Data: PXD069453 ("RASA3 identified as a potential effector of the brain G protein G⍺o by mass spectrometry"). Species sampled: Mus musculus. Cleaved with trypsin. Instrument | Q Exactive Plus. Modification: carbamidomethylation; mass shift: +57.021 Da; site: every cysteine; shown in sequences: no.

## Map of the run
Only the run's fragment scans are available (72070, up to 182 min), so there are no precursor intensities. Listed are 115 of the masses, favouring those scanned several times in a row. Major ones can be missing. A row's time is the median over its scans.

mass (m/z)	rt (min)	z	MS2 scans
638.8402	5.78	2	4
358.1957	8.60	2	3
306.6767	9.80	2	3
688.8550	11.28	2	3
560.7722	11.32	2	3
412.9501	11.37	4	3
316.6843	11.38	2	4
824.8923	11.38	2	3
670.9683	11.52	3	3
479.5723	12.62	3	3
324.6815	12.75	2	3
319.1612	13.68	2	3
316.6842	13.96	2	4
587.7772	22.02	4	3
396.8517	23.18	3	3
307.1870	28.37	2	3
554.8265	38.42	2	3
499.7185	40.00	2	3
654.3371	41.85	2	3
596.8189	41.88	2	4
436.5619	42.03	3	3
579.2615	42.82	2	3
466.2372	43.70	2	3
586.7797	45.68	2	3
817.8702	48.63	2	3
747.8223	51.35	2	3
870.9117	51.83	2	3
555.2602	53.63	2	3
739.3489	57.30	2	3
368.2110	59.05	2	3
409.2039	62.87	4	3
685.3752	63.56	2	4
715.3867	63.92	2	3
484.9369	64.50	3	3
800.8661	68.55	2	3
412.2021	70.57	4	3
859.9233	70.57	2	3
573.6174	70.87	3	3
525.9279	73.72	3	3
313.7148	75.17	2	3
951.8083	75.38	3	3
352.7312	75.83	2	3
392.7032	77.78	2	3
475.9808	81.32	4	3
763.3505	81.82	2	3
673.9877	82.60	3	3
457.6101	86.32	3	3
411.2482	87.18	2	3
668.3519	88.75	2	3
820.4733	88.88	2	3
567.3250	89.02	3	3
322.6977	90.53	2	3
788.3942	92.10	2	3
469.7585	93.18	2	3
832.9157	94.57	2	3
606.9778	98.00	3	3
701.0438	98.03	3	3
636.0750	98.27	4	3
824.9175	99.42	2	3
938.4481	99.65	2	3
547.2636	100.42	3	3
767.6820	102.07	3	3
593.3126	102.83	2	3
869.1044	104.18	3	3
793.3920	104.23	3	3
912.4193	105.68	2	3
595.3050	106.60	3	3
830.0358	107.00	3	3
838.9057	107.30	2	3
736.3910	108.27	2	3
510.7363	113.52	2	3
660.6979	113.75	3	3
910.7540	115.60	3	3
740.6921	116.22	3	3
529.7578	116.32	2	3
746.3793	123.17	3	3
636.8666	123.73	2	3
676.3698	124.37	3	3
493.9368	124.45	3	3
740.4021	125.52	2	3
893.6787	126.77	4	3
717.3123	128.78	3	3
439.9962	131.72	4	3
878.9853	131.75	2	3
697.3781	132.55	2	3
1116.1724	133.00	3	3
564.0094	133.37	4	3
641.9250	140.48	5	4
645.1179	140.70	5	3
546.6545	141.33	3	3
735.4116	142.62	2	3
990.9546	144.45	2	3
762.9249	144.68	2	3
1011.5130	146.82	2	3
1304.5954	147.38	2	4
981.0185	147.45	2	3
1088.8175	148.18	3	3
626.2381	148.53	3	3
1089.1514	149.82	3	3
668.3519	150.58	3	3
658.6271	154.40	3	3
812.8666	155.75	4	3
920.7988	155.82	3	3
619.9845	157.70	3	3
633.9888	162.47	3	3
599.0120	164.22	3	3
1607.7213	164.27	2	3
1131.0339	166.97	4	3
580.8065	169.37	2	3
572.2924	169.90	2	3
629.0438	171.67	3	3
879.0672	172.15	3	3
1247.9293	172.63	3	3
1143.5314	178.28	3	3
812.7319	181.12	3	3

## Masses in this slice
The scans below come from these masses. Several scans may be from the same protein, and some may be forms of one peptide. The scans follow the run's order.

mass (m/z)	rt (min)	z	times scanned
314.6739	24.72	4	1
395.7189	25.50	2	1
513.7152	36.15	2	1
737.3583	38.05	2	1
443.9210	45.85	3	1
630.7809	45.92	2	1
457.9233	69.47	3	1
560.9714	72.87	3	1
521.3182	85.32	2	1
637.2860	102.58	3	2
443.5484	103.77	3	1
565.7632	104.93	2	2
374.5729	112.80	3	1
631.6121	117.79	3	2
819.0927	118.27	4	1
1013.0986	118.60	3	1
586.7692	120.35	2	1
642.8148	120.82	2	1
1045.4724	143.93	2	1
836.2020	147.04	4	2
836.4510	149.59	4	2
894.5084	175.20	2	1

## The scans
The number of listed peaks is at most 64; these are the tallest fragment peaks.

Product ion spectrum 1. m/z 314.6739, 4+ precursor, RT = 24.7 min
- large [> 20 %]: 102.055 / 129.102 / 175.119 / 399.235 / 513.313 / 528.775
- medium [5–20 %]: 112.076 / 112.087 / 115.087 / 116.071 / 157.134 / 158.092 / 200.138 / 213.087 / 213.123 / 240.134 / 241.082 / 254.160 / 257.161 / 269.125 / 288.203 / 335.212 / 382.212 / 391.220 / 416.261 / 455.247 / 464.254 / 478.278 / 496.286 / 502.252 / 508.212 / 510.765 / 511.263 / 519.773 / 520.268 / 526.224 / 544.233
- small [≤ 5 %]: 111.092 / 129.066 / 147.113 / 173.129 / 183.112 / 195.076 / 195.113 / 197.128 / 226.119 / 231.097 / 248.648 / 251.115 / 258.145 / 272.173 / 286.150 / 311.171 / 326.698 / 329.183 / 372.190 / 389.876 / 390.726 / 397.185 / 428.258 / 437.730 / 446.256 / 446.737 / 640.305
Ions assigned: 175.119 (y1), 288.203 (y2), 416.261 (y3), 513.313 (y4), 257.161 (y4++), 335.212 (y5++), 464.254 (y7++), 528.775 (y8++), 200.138 (b2), 329.183 (b3), 372.190 (b6++), 158.092 (y1-NH3), 399.235 (y3-NH3), 496.286 (y4-NH3), 248.648 (y4-NH3++), 326.698 (y5-NH3++), 390.726 (y6-H2O++), 391.220 (y6-NH3++), 455.247 (y7-H2O++), 519.773 (y8-H2O++), 183.112 (b2-NH3), 311.171 (b3-H2O), 226.119 (PQ internal), 240.134 (KE-H2O internal), 254.160 (RP internal), 258.145 (KE internal), 286.150 (ER internal), 511.263 (ERPQ internal), 544.233 (EEER internal), 102.055 (imm. E), 112.087 (imm. R-NH3)
Peptide: AKEEERPQIR - almost certain, 99%
Protein: Unconventional myosin-Va (Myo5a, Q99104)

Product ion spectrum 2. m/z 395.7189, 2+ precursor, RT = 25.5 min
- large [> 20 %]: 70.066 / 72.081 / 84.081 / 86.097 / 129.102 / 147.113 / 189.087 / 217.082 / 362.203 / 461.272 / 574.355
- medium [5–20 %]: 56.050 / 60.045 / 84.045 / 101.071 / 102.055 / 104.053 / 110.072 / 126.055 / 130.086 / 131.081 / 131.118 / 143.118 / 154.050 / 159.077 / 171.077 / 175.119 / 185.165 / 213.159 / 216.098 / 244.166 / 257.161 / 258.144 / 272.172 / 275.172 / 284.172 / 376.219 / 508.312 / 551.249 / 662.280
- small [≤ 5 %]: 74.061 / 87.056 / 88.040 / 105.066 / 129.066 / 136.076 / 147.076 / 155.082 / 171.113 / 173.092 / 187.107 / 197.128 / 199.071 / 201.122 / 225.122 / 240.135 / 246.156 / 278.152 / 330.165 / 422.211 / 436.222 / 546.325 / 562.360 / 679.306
Ions assigned: 147.113 (y1), 275.172 (y2), 362.203 (y3), 461.272 (y4), 574.355 (y5), 217.082 (b2), 330.165 (b3), 129.102 (y1-H2O), 130.086 (y1-NH3), 257.161 (y2-H2O), 258.144 (y2-NH3), 199.071 (b2-H2O), 60.045 (a1), 189.087 (a2), 185.165 (LV-CO internal), 187.107 (VS internal), 213.159 (LV internal), 216.098 (SQ internal), 72.081 (imm. V), 84.045 (imm. Q-NH3), 84.081 (imm. K-NH3), 86.097 (imm. L/I), 101.071 (imm. Q)
Peptide: SQ(deam)LVSQK - almost certain, 99%
Protein: Unconventional myosin-Va (Myo5a, Q99104)

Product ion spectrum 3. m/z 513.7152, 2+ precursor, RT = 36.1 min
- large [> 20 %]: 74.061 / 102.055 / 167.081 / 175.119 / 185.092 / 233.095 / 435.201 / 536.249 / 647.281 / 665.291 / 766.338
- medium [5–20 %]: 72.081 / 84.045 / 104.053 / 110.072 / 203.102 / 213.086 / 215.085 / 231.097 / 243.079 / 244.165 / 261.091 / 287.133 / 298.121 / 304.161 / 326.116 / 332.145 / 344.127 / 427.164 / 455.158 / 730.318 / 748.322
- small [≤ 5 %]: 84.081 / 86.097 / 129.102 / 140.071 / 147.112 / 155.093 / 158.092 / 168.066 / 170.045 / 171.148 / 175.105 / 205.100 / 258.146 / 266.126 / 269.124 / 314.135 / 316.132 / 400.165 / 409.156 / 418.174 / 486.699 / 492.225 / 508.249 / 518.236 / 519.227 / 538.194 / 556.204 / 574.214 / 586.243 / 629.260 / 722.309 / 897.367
Ions assigned: 175.119 (y1), 304.161 (y2), 435.201 (y3), 536.249 (y4), 665.291 (y5), 766.338 (y6), 261.091 (b2), 158.092 (y1-NH3), 287.133 (y2-NH3), 418.174 (y3-NH3), 518.236 (y4-H2O), 519.227 (y4-NH3), 647.281 (y5-H2O), 748.322 (y6-H2O), 243.079 (b2-H2O), 344.127 (b3-H2O), 574.214 (b5-H2O), 102.055 (a1), 233.095 (a2), 203.102 (TE-CO internal), 213.086 (TE-H2O internal), 231.097 (TE internal), 314.135 (TET-H2O internal), 332.145 (TET internal), 74.061 (imm. T), 84.045 (imm. E-H2O), 104.053 (imm. M)
Peptide: EMTETMER - almost certain, 99%
Protein: Unconventional myosin-Va (Myo5a, Q99104)

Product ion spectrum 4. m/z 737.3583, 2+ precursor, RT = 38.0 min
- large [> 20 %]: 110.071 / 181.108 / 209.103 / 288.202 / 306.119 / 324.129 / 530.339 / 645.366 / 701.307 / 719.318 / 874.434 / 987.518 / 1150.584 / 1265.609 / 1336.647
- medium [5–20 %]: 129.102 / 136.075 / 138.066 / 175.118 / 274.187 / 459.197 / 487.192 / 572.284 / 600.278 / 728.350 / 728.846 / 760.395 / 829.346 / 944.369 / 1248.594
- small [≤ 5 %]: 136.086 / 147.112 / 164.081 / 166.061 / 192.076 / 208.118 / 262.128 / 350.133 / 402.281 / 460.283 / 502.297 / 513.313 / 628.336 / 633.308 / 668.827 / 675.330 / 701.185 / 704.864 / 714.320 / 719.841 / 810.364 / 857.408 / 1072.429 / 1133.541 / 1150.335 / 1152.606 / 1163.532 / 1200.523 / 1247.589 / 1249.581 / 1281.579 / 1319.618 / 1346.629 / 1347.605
Ions assigned: 175.118 (y1), 274.187 (y2), 402.281 (y3), 530.339 (y4), 645.366 (y5), 760.395 (y6), 874.434 (y7), 987.518 (y8), 1150.584 (y9), 1265.609 (y10), 633.308 (y10++), 1336.647 (y11), 668.827 (y11++), 209.103 (b2), 324.129 (b3), 487.192 (b4), 600.278 (b5), 714.320 (b6), 829.346 (b7), 944.369 (b8), 1072.429 (b9), 1200.523 (b10), 513.313 (y4-NH3), 628.336 (y5-NH3), 857.408 (y7-NH3), 1247.589 (y10-H2O), 1319.618 (y11-NH3), 306.119 (b3-H2O), 1281.579 (b11-H2O), 181.108 (a2), 459.197 (a4), 572.284 (a5), 728.350 (parent-H2O++), 728.846 (parent-NH3++), 350.133 (ADY internal), 110.071 (imm. H), 136.075 (imm. Y)
Peptide: HADYLNDDQKVR - almost certain, 99%
Protein: Unconventional myosin-Va (Myo5a, Q99104)

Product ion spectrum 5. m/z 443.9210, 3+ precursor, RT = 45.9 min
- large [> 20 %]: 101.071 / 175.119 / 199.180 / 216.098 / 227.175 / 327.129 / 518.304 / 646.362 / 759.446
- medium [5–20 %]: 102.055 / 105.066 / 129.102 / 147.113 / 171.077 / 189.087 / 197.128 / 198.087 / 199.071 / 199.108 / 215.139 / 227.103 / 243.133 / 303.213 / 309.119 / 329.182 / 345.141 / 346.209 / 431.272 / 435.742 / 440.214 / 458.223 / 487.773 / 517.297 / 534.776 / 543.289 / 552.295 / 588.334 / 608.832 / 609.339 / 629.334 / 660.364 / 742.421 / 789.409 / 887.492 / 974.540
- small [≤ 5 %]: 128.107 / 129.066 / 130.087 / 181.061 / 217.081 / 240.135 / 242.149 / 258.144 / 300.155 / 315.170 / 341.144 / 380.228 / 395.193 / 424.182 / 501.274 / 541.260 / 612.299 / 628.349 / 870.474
Ions assigned: 175.119 (y1), 303.213 (y2), 431.272 (y3), 518.304 (y4), 646.362 (y5), 759.446 (y6), 380.228 (y6++), 974.540 (y8), 487.773 (y8++), 552.295 (y9++), 608.832 (y10++), 227.175 (b2), 501.274 (y4-NH3), 628.349 (y5-H2O), 629.334 (y5-NH3), 315.170 (y5-NH3++), 742.421 (y6-NH3), 870.474 (y7-NH3), 435.742 (y7-NH3++), 543.289 (y9-H2O++), 199.180 (a2), 189.087 (ES-CO internal), 198.087 (SQ-H2O internal), 199.071 (ES-H2O internal), 215.139 (LE-CO internal), 216.098 (SQ internal), 217.081 (ES internal), 242.149 (QL internal), 243.133 (LE internal), 327.129 (ESQ-H2O internal), 329.182 (SQL internal), 345.141 (ESQ internal), 458.223 (LESQ internal), 101.071 (imm. Q), 102.055 (imm. E), 609.339 (y10++ isotope)
Peptide: LLESQLQSQKR - almost certain, 99%
Protein: Unconventional myosin-Va (Myo5a, Q99104)

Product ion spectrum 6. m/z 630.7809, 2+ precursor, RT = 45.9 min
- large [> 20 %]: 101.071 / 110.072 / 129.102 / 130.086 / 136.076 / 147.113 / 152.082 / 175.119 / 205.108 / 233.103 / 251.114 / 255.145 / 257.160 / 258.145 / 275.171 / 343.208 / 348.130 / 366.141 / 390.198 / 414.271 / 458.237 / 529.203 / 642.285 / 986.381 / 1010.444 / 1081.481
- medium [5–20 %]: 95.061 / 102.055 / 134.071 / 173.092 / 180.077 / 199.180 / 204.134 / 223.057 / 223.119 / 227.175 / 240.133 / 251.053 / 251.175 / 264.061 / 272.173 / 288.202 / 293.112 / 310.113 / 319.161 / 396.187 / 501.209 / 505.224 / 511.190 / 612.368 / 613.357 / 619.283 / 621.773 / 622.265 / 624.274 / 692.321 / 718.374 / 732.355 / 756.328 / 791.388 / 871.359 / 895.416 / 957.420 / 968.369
Ions assigned: 147.113 (y1), 275.171 (y2), 390.198 (y3), 505.224 (y4), 732.355 (y6), 895.416 (y7), 1010.444 (y8), 1081.481 (y9), 180.077 (b1), 251.114 (b2), 366.141 (b3), 529.203 (b4), 642.285 (b5), 756.328 (b6), 871.359 (b7), 986.381 (b8), 129.102 (y1-H2O), 130.086 (y1-NH3), 257.160 (y2-H2O), 258.145 (y2-NH3), 233.103 (b2-H2O), 348.130 (b3-H2O), 511.190 (b4-H2O), 624.274 (b5-H2O), 968.369 (b8-H2O), 152.082 (a1), 223.119 (a2), 501.209 (a4), 621.773 (parent-H2O++), 622.265 (parent-NH3++), 101.071 (imm. Q), 110.072 (imm. H), 136.076 (imm. Y)
Peptide: (ac)-HADYLNDDQK - highly likely, 85%
Protein: Unconventional myosin-Va (Myo5a, Q99104)

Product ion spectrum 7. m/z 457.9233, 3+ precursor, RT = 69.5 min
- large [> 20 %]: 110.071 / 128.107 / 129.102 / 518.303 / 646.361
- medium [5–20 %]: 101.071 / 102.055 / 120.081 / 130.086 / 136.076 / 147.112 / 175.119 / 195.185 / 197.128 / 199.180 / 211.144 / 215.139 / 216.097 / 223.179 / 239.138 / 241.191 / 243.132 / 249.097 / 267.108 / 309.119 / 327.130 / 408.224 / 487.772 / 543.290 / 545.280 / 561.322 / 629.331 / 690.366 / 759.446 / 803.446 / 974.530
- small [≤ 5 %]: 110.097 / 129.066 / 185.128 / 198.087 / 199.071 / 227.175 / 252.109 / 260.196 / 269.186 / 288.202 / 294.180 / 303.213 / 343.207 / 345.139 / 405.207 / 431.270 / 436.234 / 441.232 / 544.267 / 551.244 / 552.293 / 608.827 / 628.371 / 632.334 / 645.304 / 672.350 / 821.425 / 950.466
Compared with scan 5, this peptide measures about 42.01 Da heavier. The peaks in common include that scan's y2, y3, y4, y5, y6, y8, y8++ and y9++. Shifted by that mass: scan 5's b2 to 269.186.
Ions assigned: 175.119 (y1), 303.213 (y2), 431.270 (y3), 518.303 (y4), 646.361 (y5), 759.446 (y6), 974.530 (y8), 487.772 (y8++), 552.293 (y9++), 269.186 (b2), 629.331 (y5-NH3), 543.290 (y9-H2O++), 128.107 (a1), 241.191 (a2), 198.087 (SQ-H2O internal), 215.139 (LE-CO internal), 216.097 (SQ internal), 243.132 (LE internal), 327.130 (ESQ-H2O internal), 345.139 (ESQ internal), 101.071 (imm. Q), 102.055 (imm. E)
Peptide: (ac)-LLESQLQSQKR - highly likely, 85%
Protein: Unconventional myosin-Va (Myo5a, Q99104)

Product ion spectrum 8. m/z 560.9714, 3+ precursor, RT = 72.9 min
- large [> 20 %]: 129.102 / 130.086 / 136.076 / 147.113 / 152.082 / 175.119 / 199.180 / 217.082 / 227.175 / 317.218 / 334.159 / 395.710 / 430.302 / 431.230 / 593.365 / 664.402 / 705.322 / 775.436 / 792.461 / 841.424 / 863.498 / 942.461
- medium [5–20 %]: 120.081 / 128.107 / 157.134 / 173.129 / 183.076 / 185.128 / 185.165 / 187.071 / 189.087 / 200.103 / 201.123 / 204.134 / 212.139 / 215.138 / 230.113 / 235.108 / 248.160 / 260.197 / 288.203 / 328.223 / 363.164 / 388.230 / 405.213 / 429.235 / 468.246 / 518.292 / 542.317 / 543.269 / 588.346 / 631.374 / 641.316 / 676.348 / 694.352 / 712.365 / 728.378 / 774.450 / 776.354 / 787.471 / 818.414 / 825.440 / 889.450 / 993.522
Ions assigned: 147.113 (y1), 260.197 (y2), 317.218 (y3), 430.302 (y4), 593.365 (y5), 664.402 (y6), 792.461 (y7), 863.498 (y8), 705.322 (b6), 818.414 (b7), 889.450 (b8), 129.102 (y1-H2O), 130.086 (y1-NH3), 775.436 (y7-NH3), 212.139 (b2-CH4SO), 825.440 (b8-CH4SO), 157.134 (IA-CO internal), 185.128 (IA internal), 187.071 (GE internal), 200.103 (AQ internal), 235.108 (AY internal), 363.164 (QAY internal), 405.213 (AYIG internal), 136.076 (imm. Y)
Peptide: M(ox)KDKGEIAQAYIGLK - almost certain, 99%
Protein: Unconventional myosin-Va (Myo5a, Q99104)

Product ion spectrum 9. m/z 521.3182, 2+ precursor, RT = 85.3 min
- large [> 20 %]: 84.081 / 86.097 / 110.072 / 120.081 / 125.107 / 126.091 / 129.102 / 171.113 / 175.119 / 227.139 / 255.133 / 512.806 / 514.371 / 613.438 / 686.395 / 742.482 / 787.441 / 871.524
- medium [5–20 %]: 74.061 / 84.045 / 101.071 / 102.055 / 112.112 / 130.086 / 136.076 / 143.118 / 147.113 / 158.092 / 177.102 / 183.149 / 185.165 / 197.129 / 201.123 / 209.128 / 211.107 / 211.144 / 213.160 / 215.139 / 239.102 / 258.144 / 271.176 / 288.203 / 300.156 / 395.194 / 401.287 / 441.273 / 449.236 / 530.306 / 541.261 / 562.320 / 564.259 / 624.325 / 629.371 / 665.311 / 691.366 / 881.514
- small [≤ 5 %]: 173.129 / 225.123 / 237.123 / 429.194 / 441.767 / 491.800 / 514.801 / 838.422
Ions assigned: 175.119 (y1), 288.203 (y2), 401.287 (y3), 514.371 (y4), 613.438 (y5), 742.482 (y6), 871.524 (y7), 171.113 (b1), 300.156 (b2), 429.194 (b3), 158.092 (y1-NH3), 271.176 (y2-NH3), 624.325 (b5-NH3), 143.118 (a1), 512.806 (parent-NH3++), 185.165 (VL-CO internal), 213.160 (VL internal), 84.045 (imm. E-H2O), 84.081 (imm. K-NH3), 86.097 (imm. L/I), 102.055 (imm. E)
Peptide: (ac)-KEEVLILR - highly likely, 90%
Protein: Unconventional myosin-Va (Myo5a, Q99104) (or a close relative)

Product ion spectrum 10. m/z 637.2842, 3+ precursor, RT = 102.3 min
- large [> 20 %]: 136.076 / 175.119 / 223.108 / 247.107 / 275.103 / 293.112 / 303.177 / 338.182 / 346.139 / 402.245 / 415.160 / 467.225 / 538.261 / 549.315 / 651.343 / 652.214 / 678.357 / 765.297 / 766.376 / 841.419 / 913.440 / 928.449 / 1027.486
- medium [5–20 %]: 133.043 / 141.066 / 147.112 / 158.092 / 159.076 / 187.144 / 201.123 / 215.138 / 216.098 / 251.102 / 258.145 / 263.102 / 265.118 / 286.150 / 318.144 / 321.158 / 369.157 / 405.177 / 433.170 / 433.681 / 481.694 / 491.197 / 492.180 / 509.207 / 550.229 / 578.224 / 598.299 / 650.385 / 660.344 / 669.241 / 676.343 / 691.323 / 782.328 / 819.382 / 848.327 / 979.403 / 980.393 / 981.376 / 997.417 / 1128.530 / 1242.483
Ions assigned: 175.119 (y1), 338.182 (y2), 467.225 (y3), 538.261 (y4), 651.343 (y5), 766.376 (y6), 913.440 (y7), 1027.486 (y8), 1128.530 (y9), 509.207 (b4), 669.241 (b5), 782.328 (b6), 997.417 (b8), 158.092 (y1-NH3), 321.158 (y2-NH3), 491.197 (b4-H2O), 492.180 (b4-NH3), 652.214 (b5-NH3), 765.297 (b6-NH3), 433.681 (b7-NH3++), 979.403 (b8-H2O), 980.393 (b8-NH3), 1242.483 (b10-NH3), 187.144 (LT-CO internal), 215.138 (LT internal), 216.098 (TN internal), 263.102 (FD internal), 265.118 (EY-CO internal), 275.103 (EY-H2O internal), 293.112 (EY internal), 133.043 (imm. C(cam)), 136.076 (imm. Y)
Peptide: QNEHCLTNFDLAEYR - highly likely, 90%
Protein: Unconventional myosin-Va (Myo5a, Q99104)

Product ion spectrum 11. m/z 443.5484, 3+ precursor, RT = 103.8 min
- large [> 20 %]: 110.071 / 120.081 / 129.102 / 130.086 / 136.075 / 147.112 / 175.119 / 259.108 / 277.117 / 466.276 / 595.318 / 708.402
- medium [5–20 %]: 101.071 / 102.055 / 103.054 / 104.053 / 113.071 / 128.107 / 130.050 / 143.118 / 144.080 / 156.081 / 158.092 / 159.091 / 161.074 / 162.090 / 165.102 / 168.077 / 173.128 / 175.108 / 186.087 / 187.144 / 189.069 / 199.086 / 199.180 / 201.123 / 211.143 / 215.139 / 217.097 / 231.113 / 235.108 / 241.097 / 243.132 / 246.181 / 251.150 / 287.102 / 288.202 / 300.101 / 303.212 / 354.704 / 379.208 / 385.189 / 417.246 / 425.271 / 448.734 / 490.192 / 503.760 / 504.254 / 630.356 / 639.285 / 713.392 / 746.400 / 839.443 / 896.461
Ions assigned: 175.119 (y1), 303.212 (y2), 466.276 (y3), 595.318 (y4), 708.402 (y5), 354.704 (y5++), 839.443 (y6), 896.461 (y7), 448.734 (y7++), 490.192 (b4), 158.092 (y1-NH3), 503.760 (y8-H2O++), 504.254 (y8-NH3++), 287.102 (b2-H2O), 130.050 (a1), 277.117 (a2), 161.074 (GM-CO internal), 186.087 (QG internal), 189.069 (GM internal), 215.139 (LE-CO internal), 243.132 (LE internal), 101.071 (imm. Q), 102.055 (imm. E), 104.053 (imm. M), 120.081 (imm. F), 136.075 (imm. Y)
Peptide: (ac)-DFQGMLEYKR - highly likely, 85%
Protein: Unconventional myosin-Va (Myo5a, Q99104)

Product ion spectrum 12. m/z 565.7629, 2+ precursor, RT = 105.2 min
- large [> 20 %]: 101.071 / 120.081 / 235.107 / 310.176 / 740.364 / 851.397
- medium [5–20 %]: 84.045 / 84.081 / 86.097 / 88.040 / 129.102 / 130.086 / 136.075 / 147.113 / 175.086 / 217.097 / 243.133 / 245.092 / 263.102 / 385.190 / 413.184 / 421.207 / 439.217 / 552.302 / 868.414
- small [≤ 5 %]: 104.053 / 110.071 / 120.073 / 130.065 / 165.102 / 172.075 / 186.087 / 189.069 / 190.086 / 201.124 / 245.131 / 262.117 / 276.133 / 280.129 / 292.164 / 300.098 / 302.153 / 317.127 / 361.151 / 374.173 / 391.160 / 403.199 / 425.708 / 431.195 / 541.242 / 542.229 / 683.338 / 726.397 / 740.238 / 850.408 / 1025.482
Ions assigned: 147.113 (y1), 310.176 (y2), 439.217 (y3), 552.302 (y4), 683.338 (y5), 740.364 (y6), 868.414 (y7), 263.102 (b2), 391.160 (b3), 129.102 (y1-H2O), 130.086 (y1-NH3), 292.164 (y2-H2O), 421.207 (y3-H2O), 850.408 (y7-H2O), 851.397 (y7-NH3), 425.708 (y7-H2O++), 245.092 (b2-H2O), 88.040 (a1), 235.107 (a2), 186.087 (QG internal), 189.069 (GM internal), 243.133 (LE internal), 245.131 (ML internal), 276.133 (FQ internal), 302.153 (GML internal), 317.127 (QGM internal), 374.173 (MLE internal), 431.195 (GMLE internal), 84.045 (imm. E-H2O), 84.081 (imm. K-NH3), 86.097 (imm. L/I), 101.071 (imm. Q), 104.053 (imm. M), 120.081 (imm. F), 136.075 (imm. Y)
Peptide: DFQGMLEYK - almost certain, 99%
Protein: Unconventional myosin-Va (Myo5a, Q99104)

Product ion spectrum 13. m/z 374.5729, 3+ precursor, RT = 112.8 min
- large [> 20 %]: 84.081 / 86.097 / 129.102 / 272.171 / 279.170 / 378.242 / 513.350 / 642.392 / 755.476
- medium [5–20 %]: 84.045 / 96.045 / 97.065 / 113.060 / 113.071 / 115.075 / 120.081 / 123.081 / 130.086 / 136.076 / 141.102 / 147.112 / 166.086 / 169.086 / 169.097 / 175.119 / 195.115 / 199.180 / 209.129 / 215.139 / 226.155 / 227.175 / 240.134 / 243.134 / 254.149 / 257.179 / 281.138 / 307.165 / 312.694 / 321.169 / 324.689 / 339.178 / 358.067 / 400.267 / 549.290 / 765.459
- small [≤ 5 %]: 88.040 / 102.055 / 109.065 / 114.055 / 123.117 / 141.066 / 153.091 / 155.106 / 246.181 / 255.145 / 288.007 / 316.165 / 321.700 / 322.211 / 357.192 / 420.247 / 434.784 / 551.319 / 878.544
Ions assigned: 175.119 (y1), 272.171 (y2), 400.267 (y3), 513.350 (y4), 257.179 (y4++), 642.392 (y5), 321.700 (y5++), 755.476 (y6), 378.242 (y6++), 434.784 (y7++), 141.066 (b1), 254.149 (b2), 255.145 (y2-NH3), 312.694 (y5-H2O++), 113.071 (a1), 226.155 (a2), 199.180 (LI-CO internal), 215.139 (LE-CO internal), 227.175 (LI internal), 243.134 (LE internal), 84.045 (imm. E-H2O), 84.081 (imm. K-NH3), 86.097 (imm. L/I), 102.055 (imm. E)
Peptide: (+26)-NLILELKPR - highly likely, 90%
Protein: Unconventional myosin-Va (Myo5a, Q99104)

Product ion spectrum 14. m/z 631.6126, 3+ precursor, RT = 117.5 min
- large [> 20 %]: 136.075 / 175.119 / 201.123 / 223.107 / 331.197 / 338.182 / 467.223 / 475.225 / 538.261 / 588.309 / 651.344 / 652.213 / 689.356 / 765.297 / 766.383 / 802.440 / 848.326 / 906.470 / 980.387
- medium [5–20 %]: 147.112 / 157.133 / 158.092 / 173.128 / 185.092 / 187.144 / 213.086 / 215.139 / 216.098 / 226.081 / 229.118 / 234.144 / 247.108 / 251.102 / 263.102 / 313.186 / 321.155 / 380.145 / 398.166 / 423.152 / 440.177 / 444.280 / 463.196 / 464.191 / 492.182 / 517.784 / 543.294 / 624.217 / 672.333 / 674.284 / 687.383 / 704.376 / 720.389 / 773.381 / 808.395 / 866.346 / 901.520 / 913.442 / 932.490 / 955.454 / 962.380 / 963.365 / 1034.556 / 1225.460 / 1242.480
Against scan 10, the neutral mass is about 17.01 Da lighter. The peaks in common include scan 10's y1, y2, y3, y4, y5 and y7. Moved by the same mass: that scan's b4 to 492.182, b5 to 652.213, b6 to 765.297, b8 to 980.387.
Ions assigned: 175.119 (y1), 338.182 (y2), 467.223 (y3), 538.261 (y4), 651.344 (y5), 913.442 (y7), 226.081 (b2), 492.182 (b4), 652.213 (b5), 765.297 (b6), 866.346 (b7), 980.387 (b8), 1242.480 (b10), 158.092 (y1-NH3), 321.155 (y2-NH3), 848.326 (b7-H2O), 962.380 (b8-H2O), 963.365 (b8-NH3), 1225.460 (b10-NH3), 464.191 (a4), 624.217 (a5), 187.144 (LT-CO internal), 201.123 (DL-CO internal), 215.139 (LT internal), 216.098 (TN internal), 229.118 (DL internal), 263.102 (FD internal), 136.075 (imm. Y)
Peptide: (pyro)-QNEHCLTNFDLAEYR - almost certain, 99%
Protein: Unconventional myosin-Va (Myo5a, Q99104)

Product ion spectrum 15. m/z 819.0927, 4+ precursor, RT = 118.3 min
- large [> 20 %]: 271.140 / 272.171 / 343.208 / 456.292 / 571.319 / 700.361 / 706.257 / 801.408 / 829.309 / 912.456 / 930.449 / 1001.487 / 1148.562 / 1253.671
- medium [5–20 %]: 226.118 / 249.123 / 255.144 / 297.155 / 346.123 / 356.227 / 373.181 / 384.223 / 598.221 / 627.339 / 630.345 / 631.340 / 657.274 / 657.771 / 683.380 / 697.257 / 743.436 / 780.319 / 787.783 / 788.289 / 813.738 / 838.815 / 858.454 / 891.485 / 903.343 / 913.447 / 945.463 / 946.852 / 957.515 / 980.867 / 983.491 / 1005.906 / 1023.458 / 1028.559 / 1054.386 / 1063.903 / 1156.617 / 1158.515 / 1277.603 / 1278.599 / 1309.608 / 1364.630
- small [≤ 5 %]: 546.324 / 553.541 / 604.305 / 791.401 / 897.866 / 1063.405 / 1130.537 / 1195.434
Ions assigned: 272.171 (y2), 343.208 (y3), 456.292 (y4), 571.319 (y5), 700.361 (y6), 801.408 (y7), 930.449 (y8), 1001.487 (y9), 1148.562 (y10), 1277.603 (y11), 1364.630 (y12), 373.181 (b3), 1195.434 (b10), 598.221 (b10++), 706.257 (b12++), 787.783 (b13++), 1063.405 (b18++), 255.144 (y2-NH3), 1130.537 (y10-H2O), 657.274 (b12-H3PO4++), 697.257 (b12-H2O++), 829.309 (b14-H2O++), 946.852 (b16-NH3++), 1054.386 (b18-H2O++), 249.123 (TF internal), 346.123 (ESE internal), 657.771 (b12-H3PO4++ isotope), 788.289 (b13++ isotope), 1063.903 (b18++ isotope), 1278.599 (y11 isotope)
Peptide: RTDS(ph)THSSNESEYTFSSEFAETEDIAPR - less likely, 30%; or RTDSTHS(ph)SNESEYTFSSEFAETEDIAPR - less likely, 30%; or RTDSTHSS(ph)NESEYTFSSEFAETEDIAPR - less likely, 25%; or RTDST(ph)HSSNESEYTFSSEFAETEDIAPR - less likely, 10%
Positional isomers that this scan does not fully resolve.
Protein: Unconventional myosin-Va (Myo5a, Q99104)

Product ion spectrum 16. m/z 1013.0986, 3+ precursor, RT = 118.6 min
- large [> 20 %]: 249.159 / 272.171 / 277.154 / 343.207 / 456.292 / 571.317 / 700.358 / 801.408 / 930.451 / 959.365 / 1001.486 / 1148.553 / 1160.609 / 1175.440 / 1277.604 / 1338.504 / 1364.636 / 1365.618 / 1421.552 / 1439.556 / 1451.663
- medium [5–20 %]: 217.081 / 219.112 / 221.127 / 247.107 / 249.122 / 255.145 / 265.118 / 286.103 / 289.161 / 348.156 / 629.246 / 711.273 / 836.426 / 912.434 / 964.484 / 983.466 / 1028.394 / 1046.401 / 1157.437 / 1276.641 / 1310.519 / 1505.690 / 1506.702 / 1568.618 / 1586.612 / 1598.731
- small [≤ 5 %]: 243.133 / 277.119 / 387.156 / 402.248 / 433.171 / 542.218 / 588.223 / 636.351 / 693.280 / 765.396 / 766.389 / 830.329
Ions assigned: 272.171 (y2), 343.207 (y3), 456.292 (y4), 571.317 (y5), 700.358 (y6), 801.408 (y7), 930.451 (y8), 1001.486 (y9), 1148.553 (y10), 1277.604 (y11), 1364.636 (y12), 1451.663 (y13), 1598.731 (y14), 217.081 (b2), 542.218 (b5), 629.246 (b6), 830.329 (b8), 959.365 (b9), 1046.401 (b10), 1175.440 (b11), 588.223 (b11++), 1338.504 (b12), 1439.556 (b13), 1586.612 (b14), 255.145 (y2-NH3), 277.154 (y5-H2O++), 912.434 (y8-H2O), 983.466 (y9-H2O), 286.103 (b3-H2O), 1028.394 (b10-H2O), 1157.437 (b11-H2O), 1421.552 (b13-H2O), 711.273 (b13-H2O++), 1568.618 (b14-H2O), 219.112 (FA internal), 221.127 (TF-CO internal), 247.107 (YT-H2O internal), 249.122 (TF internal), 265.118 (YT internal), 277.119 (EF internal), 348.156 (EFA internal)
Peptide: TDSTHSSNESEYTFSSEFAETEDIAPR - almost certain, 99%
Protein: Unconventional myosin-Va (Myo5a, Q99104)

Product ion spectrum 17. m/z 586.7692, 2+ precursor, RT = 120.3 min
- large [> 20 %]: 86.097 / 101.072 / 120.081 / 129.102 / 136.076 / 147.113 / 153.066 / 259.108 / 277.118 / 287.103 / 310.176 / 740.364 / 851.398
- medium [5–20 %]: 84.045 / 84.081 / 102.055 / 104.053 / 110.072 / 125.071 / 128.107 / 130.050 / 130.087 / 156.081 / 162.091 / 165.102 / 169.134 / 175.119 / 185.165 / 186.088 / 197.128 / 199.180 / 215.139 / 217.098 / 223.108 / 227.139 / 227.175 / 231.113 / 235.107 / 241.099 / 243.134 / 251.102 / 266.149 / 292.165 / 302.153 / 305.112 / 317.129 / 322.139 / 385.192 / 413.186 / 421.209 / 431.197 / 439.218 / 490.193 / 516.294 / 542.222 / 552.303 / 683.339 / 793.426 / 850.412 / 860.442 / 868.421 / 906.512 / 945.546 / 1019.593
Relative to scan 12, this peptide measures about 42.01 Da heavier. Recurring here: scan 12's y1, y2, y3, y4, y5, y6 and y7. Moved by the same mass: scan 12's b2 to 305.112.
Ions assigned: 147.113 (y1), 310.176 (y2), 439.218 (y3), 552.303 (y4), 683.339 (y5), 740.364 (y6), 868.421 (y7), 305.112 (b2), 490.193 (b4), 129.102 (y1-H2O), 130.087 (y1-NH3), 292.165 (y2-H2O), 421.209 (y3-H2O), 850.412 (y7-H2O), 851.398 (y7-NH3), 287.103 (b2-H2O), 130.050 (a1), 277.118 (a2), 186.088 (QG internal), 215.139 (LE-CO internal), 243.134 (LE internal), 302.153 (GML internal), 317.129 (QGM internal), 431.197 (GMLE internal), 84.045 (imm. E-H2O), 84.081 (imm. K-NH3), 86.097 (imm. L/I), 101.072 (imm. Q), 102.055 (imm. E), 104.053 (imm. M), 120.081 (imm. F), 136.076 (imm. Y)
Peptide: (ac)-DFQGMLEYK - more likely than not, 80%
Protein: Unconventional myosin-Va (Myo5a, Q99104), if the peptide is right

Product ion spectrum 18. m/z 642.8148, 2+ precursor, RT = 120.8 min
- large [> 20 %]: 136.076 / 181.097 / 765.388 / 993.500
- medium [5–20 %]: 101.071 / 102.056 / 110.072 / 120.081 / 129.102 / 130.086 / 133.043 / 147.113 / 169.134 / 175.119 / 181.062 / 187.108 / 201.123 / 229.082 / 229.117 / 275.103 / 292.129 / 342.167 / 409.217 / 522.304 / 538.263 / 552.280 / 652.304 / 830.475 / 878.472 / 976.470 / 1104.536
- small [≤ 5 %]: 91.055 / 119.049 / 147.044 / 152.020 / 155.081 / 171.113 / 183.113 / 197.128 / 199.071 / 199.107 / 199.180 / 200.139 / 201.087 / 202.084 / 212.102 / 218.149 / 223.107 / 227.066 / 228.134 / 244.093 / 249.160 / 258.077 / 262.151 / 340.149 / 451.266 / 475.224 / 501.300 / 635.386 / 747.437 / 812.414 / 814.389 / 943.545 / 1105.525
Ions assigned: 175.119 (y1), 262.151 (y2), 409.217 (y3), 538.263 (y4), 652.304 (y5), 765.388 (y6), 878.472 (y7), 993.500 (y8), 292.129 (b2), 976.470 (y8-NH3), 1104.536 (y9-NH3), 552.280 (y9-H2O++), 275.103 (b2-NH3), 200.139 (LN-CO internal), 201.123 (N(deam)L-CO internal), 228.134 (LN internal), 229.117 (N(deam)L internal), 244.093 (QN(deam) internal), 101.071 (imm. Q), 102.056 (imm. E), 120.081 (imm. F), 136.076 (imm. Y)
Peptide: YQN(deam)LLNEFSR - almost certain, 99%
Protein: Unconventional myosin-Va (Myo5a, Q99104)

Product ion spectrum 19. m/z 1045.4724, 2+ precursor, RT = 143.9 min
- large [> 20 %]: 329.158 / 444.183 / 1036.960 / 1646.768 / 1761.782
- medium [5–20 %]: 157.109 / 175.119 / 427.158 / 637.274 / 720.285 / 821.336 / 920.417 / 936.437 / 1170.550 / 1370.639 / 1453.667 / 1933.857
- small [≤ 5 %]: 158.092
Ions assigned: 175.119 (y1), 637.274 (y5), 936.437 (y7), 1170.550 (y9), 1370.639 (y11), 1646.768 (y13), 1761.782 (y14), 1933.857 (y16), 329.158 (b3), 444.183 (b4), 720.285 (b6), 821.336 (b7), 920.417 (b8), 1453.667 (b12), 157.109 (y1-H2O), 158.092 (y1-NH3), 427.158 (b4-NH3), 1036.960 (parent-NH3++)
Peptide: RGDDFETVSFWLSNTCR - almost certain, 99%
Protein: Unconventional myosin-Va (Myo5a, Q99104)

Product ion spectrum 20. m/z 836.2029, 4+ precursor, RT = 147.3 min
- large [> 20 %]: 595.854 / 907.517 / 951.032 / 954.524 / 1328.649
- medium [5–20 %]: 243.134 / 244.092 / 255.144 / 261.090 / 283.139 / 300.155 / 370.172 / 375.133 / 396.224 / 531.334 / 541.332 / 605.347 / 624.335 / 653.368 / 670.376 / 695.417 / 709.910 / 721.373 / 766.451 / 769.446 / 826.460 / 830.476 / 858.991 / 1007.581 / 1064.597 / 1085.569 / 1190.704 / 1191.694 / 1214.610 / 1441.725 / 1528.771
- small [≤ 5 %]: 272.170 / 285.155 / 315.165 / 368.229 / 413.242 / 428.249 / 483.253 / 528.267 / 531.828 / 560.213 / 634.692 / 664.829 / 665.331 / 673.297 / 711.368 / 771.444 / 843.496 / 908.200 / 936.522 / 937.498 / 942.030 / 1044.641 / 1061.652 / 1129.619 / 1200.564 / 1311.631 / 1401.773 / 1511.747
Ions assigned: 272.170 (y2), 695.417 (y6), 1061.652 (y9), 531.334 (y9++), 1190.704 (y10), 595.854 (y10++), 653.368 (y11++), 709.910 (y12++), 766.451 (y13++), 830.476 (y14++), 858.991 (y15++), 907.517 (y16++), 605.347 (y16+++), 951.032 (y17++), 1007.581 (y18++), 1064.597 (y19++), 428.249 (b4), 541.332 (b5), 670.376 (b6), 769.446 (b7), 826.460 (b8), 954.524 (b9), 1085.569 (b10), 1214.610 (b11), 1328.649 (b12), 664.829 (b12++), 1441.725 (b13), 721.373 (b13++), 1528.771 (b14), 255.144 (y2-NH3), 368.229 (y3-NH3), 1044.641 (y9-NH3), 1401.773 (y12-NH3), 942.030 (y17-H2O++), 936.522 (b9-H2O), 937.498 (b9-NH3), 1311.631 (b12-NH3), 1511.747 (b14-NH3), 243.134 (EL internal), 244.092 (EN internal), 261.090 (ME internal), 283.139 (PGQ internal), 285.155 (VGQ internal), 300.155 (IGE internal), 315.165 (NIS internal), 370.172 (SPGQ internal), 375.133 (MEN internal), 396.224 (PGQI internal), 413.242 (IGEL internal), 624.335 (PGQIID internal), 665.331 (b12++ isotope)
Peptide: KIGELEVGQMENISPGQIIDEPIRPVNIPR - almost certain, 99%
Protein: Unconventional myosin-Va (Myo5a, Q99104)

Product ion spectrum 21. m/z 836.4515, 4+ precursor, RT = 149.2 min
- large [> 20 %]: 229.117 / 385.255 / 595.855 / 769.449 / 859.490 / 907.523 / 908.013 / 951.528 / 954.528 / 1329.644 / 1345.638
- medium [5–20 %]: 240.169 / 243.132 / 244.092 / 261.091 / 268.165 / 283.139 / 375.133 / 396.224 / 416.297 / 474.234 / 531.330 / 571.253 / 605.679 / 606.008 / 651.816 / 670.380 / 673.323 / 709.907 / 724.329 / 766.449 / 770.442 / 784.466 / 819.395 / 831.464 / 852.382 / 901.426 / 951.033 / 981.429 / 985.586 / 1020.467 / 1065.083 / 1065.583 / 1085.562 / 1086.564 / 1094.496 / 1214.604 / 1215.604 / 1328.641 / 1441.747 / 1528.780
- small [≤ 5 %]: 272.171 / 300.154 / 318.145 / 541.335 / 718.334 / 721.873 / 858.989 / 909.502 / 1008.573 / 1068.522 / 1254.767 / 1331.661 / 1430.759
Against scan 20, the neutral mass is about 0.99 Da heavier. Shared peaks include that scan's b12, b13, b14, y2, y9++, y10++, y12++ and y13++. Moved by the same mass, divided by the ion's charge: scan 20's y15++ to 859.490, y16++ to 908.013, y16+++ to 605.679, y17++ to 951.528, y19++ to 1065.083.
Ions assigned: 272.171 (y2), 385.255 (y3), 531.330 (y9++), 595.855 (y10++), 709.907 (y12++), 766.449 (y13++), 859.490 (y15++), 908.013 (y16++), 605.679 (y16+++), 951.528 (y17++), 1065.083 (y19++), 541.335 (b5), 670.380 (b6), 769.449 (b7), 954.528 (b9), 1085.562 (b10), 1214.604 (b11), 1328.641 (b12), 1441.747 (b13), 1528.780 (b14), 1068.522 (b10-NH3), 229.117 (EV internal), 243.132 (EL internal), 244.092 (EN internal), 261.091 (ME internal), 300.154 (IGE internal), 375.133 (MEN internal), 606.008 (y16+++ isotope), 1065.583 (y19++ isotope), 1086.564 (b10 isotope), 1215.604 (b11 isotope), 1329.644 (b12 isotope)
Peptide: KIGELEVGQMENISPGQ(deam)IIDEPIRPVNIPR - more likely than not, 75%; or KIGELEVGQMENISPGQIIDEPIRPVNIPR at M+1 - less likely, 15%
A deamidated peptide is hard to tell from a heavier isotope of the unmodified one.
Protein: Unconventional myosin-Va (Myo5a, Q99104)

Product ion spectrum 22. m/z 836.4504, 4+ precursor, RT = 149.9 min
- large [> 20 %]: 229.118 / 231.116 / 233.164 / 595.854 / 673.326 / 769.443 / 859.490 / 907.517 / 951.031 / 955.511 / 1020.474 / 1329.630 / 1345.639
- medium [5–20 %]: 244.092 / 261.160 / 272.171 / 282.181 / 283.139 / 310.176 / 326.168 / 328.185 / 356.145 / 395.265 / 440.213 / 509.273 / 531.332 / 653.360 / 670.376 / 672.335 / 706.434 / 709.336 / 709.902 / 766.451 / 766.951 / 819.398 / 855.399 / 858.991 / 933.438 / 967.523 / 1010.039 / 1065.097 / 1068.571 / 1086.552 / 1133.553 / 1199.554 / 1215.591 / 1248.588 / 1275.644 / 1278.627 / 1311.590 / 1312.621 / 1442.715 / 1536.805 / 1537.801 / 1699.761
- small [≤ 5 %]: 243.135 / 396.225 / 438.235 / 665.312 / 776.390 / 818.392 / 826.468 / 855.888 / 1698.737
Against scan 20, this peptide measures about 0.99 Da heavier. The peaks in common include that scan's y9++, y10++, y11++, y12++, y13++, y15++, y16++ and y17++. Shifted by that mass, divided by the ion's charge: that scan's b9 to 955.511, b10 to 1086.552, b11 to 1215.591, b12 to 1329.630, b12++ to 665.312.
Ions assigned: 272.171 (y2), 531.332 (y9++), 595.854 (y10++), 653.360 (y11++), 709.902 (y12++), 766.451 (y13++), 858.991 (y15++), 907.517 (y16++), 951.031 (y17++), 670.376 (b6), 769.443 (b7), 826.468 (b8), 955.511 (b9), 1086.552 (b10), 1215.591 (b11), 1329.630 (b12), 665.312 (b12++), 1442.715 (b13), 282.181 (b3-NH3), 1312.621 (b12-NH3), 283.139 (PGQ internal), 396.225 (PGQI internal), 766.951 (y13++ isotope), 859.490 (y15++ isotope)
Peptide: KIGELEVGQ(deam)MENISPGQIIDEPIRPVNIPR - almost certain, 98%
Protein: Unconventional myosin-Va (Myo5a, Q99104)

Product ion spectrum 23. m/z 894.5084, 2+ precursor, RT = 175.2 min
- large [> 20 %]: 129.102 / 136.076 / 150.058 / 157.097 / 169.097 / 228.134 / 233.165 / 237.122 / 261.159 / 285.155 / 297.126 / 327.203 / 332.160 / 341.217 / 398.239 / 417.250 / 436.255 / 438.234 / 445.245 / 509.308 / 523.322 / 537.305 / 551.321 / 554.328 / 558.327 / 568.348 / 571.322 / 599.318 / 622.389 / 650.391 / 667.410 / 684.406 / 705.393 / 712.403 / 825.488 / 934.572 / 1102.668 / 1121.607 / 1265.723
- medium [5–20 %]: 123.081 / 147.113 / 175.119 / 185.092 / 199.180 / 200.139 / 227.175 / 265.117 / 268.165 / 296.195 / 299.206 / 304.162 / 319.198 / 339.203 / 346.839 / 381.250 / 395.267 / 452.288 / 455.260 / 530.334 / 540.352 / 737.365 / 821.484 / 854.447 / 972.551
Ions assigned: 150.058 (y1), 297.126 (y2), 854.447 (y7), 1121.607 (y10), 157.097 (b2), 228.134 (b3), 327.203 (b4), 554.328 (b6), 667.410 (b7), 821.484 (b9), 934.572 (b10), 1102.668 (b12), 1265.723 (b13), 537.305 (b6-NH3), 650.391 (b7-NH3), 129.102 (a2), 200.139 (a3), 299.206 (a4), 268.165 (IPG internal), 285.155 (AVN internal), 332.160 (PAY internal), 339.203 (GLPA internal), 341.217 (NLI internal), 381.250 (LIPG internal), 398.239 (AVNL internal), 436.255 (PGLPA internal), 445.245 (LPAY internal), 558.327 (PAYIL internal), 599.318 (PGLPAY internal), 705.393 (PAYILF internal), 136.076 (imm. Y)
Peptide: GVAVNLIPGLPAYILFM - almost certain, 99%
Protein: Unconventional myosin-Va (Myo5a, Q99104)

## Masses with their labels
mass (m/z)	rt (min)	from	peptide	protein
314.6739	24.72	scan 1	AKEEERPQIR	Myo5a
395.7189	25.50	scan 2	SQ(deam)LVSQK	Myo5a
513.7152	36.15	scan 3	EMTETMER	Myo5a
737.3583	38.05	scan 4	HADYLNDDQKVR	Myo5a
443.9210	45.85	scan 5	LLESQLQSQKR	Myo5a
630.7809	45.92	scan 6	(ac)-HADYLNDDQK	Myo5a
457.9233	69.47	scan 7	(ac)-LLESQLQSQKR	Myo5a
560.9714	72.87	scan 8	M(ox)KDKGEIAQAYIGLK	Myo5a
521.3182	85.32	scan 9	(ac)-KEEVLILR	Myo5a (or a close relative)
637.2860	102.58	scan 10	QNEHCLTNFDLAEYR	Myo5a
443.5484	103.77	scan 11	(ac)-DFQGMLEYKR	Myo5a
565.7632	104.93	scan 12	DFQGMLEYK	Myo5a
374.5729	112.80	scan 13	(+26)-NLILELKPR	Myo5a
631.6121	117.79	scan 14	(pyro)-QNEHCLTNFDLAEYR	Myo5a
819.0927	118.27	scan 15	RTDS(ph)THSSNESEYTFSSEFAETEDIAPR (site uncertain)	Myo5a
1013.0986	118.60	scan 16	TDSTHSSNESEYTFSSEFAETEDIAPR	Myo5a
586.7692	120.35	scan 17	(ac)-DFQGMLEYK (uncertain)	Myo5a, if the peptide is right
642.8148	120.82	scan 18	YQN(deam)LLNEFSR	Myo5a
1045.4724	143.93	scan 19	RGDDFETVSFWLSNTCR	Myo5a
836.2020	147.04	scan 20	KIGELEVGQMENISPGQIIDEPIRPVNIPR	Myo5a
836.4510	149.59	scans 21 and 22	KIGELEVGQ(deam)MENISPGQIIDEPIRPVNIPR	Myo5a
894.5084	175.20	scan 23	GVAVNLIPGLPAYILFM	Myo5a

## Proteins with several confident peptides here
- Scans 1, 2, 3, 4, 5, 6, 7, 8, 9, 10, 11, 12, 13, 14, 15, 16, 18, 19, 20, 21, 22 and 23: 18 peptides of Unconventional myosin-Va (Myo5a, Q99104). These scans cover residues 1051-1058, 1078-1087, 1112-1139, 1188-1197, 1263-1277, 1302-1316, 1321-1331, 1437-1466, 1470-1479, 1488-1513, 1517-1528, 1545-1561 and 1583-1597 of its 1853 residues. 1 of the peptides could also come from a close relative. Scan 17 may belong here too.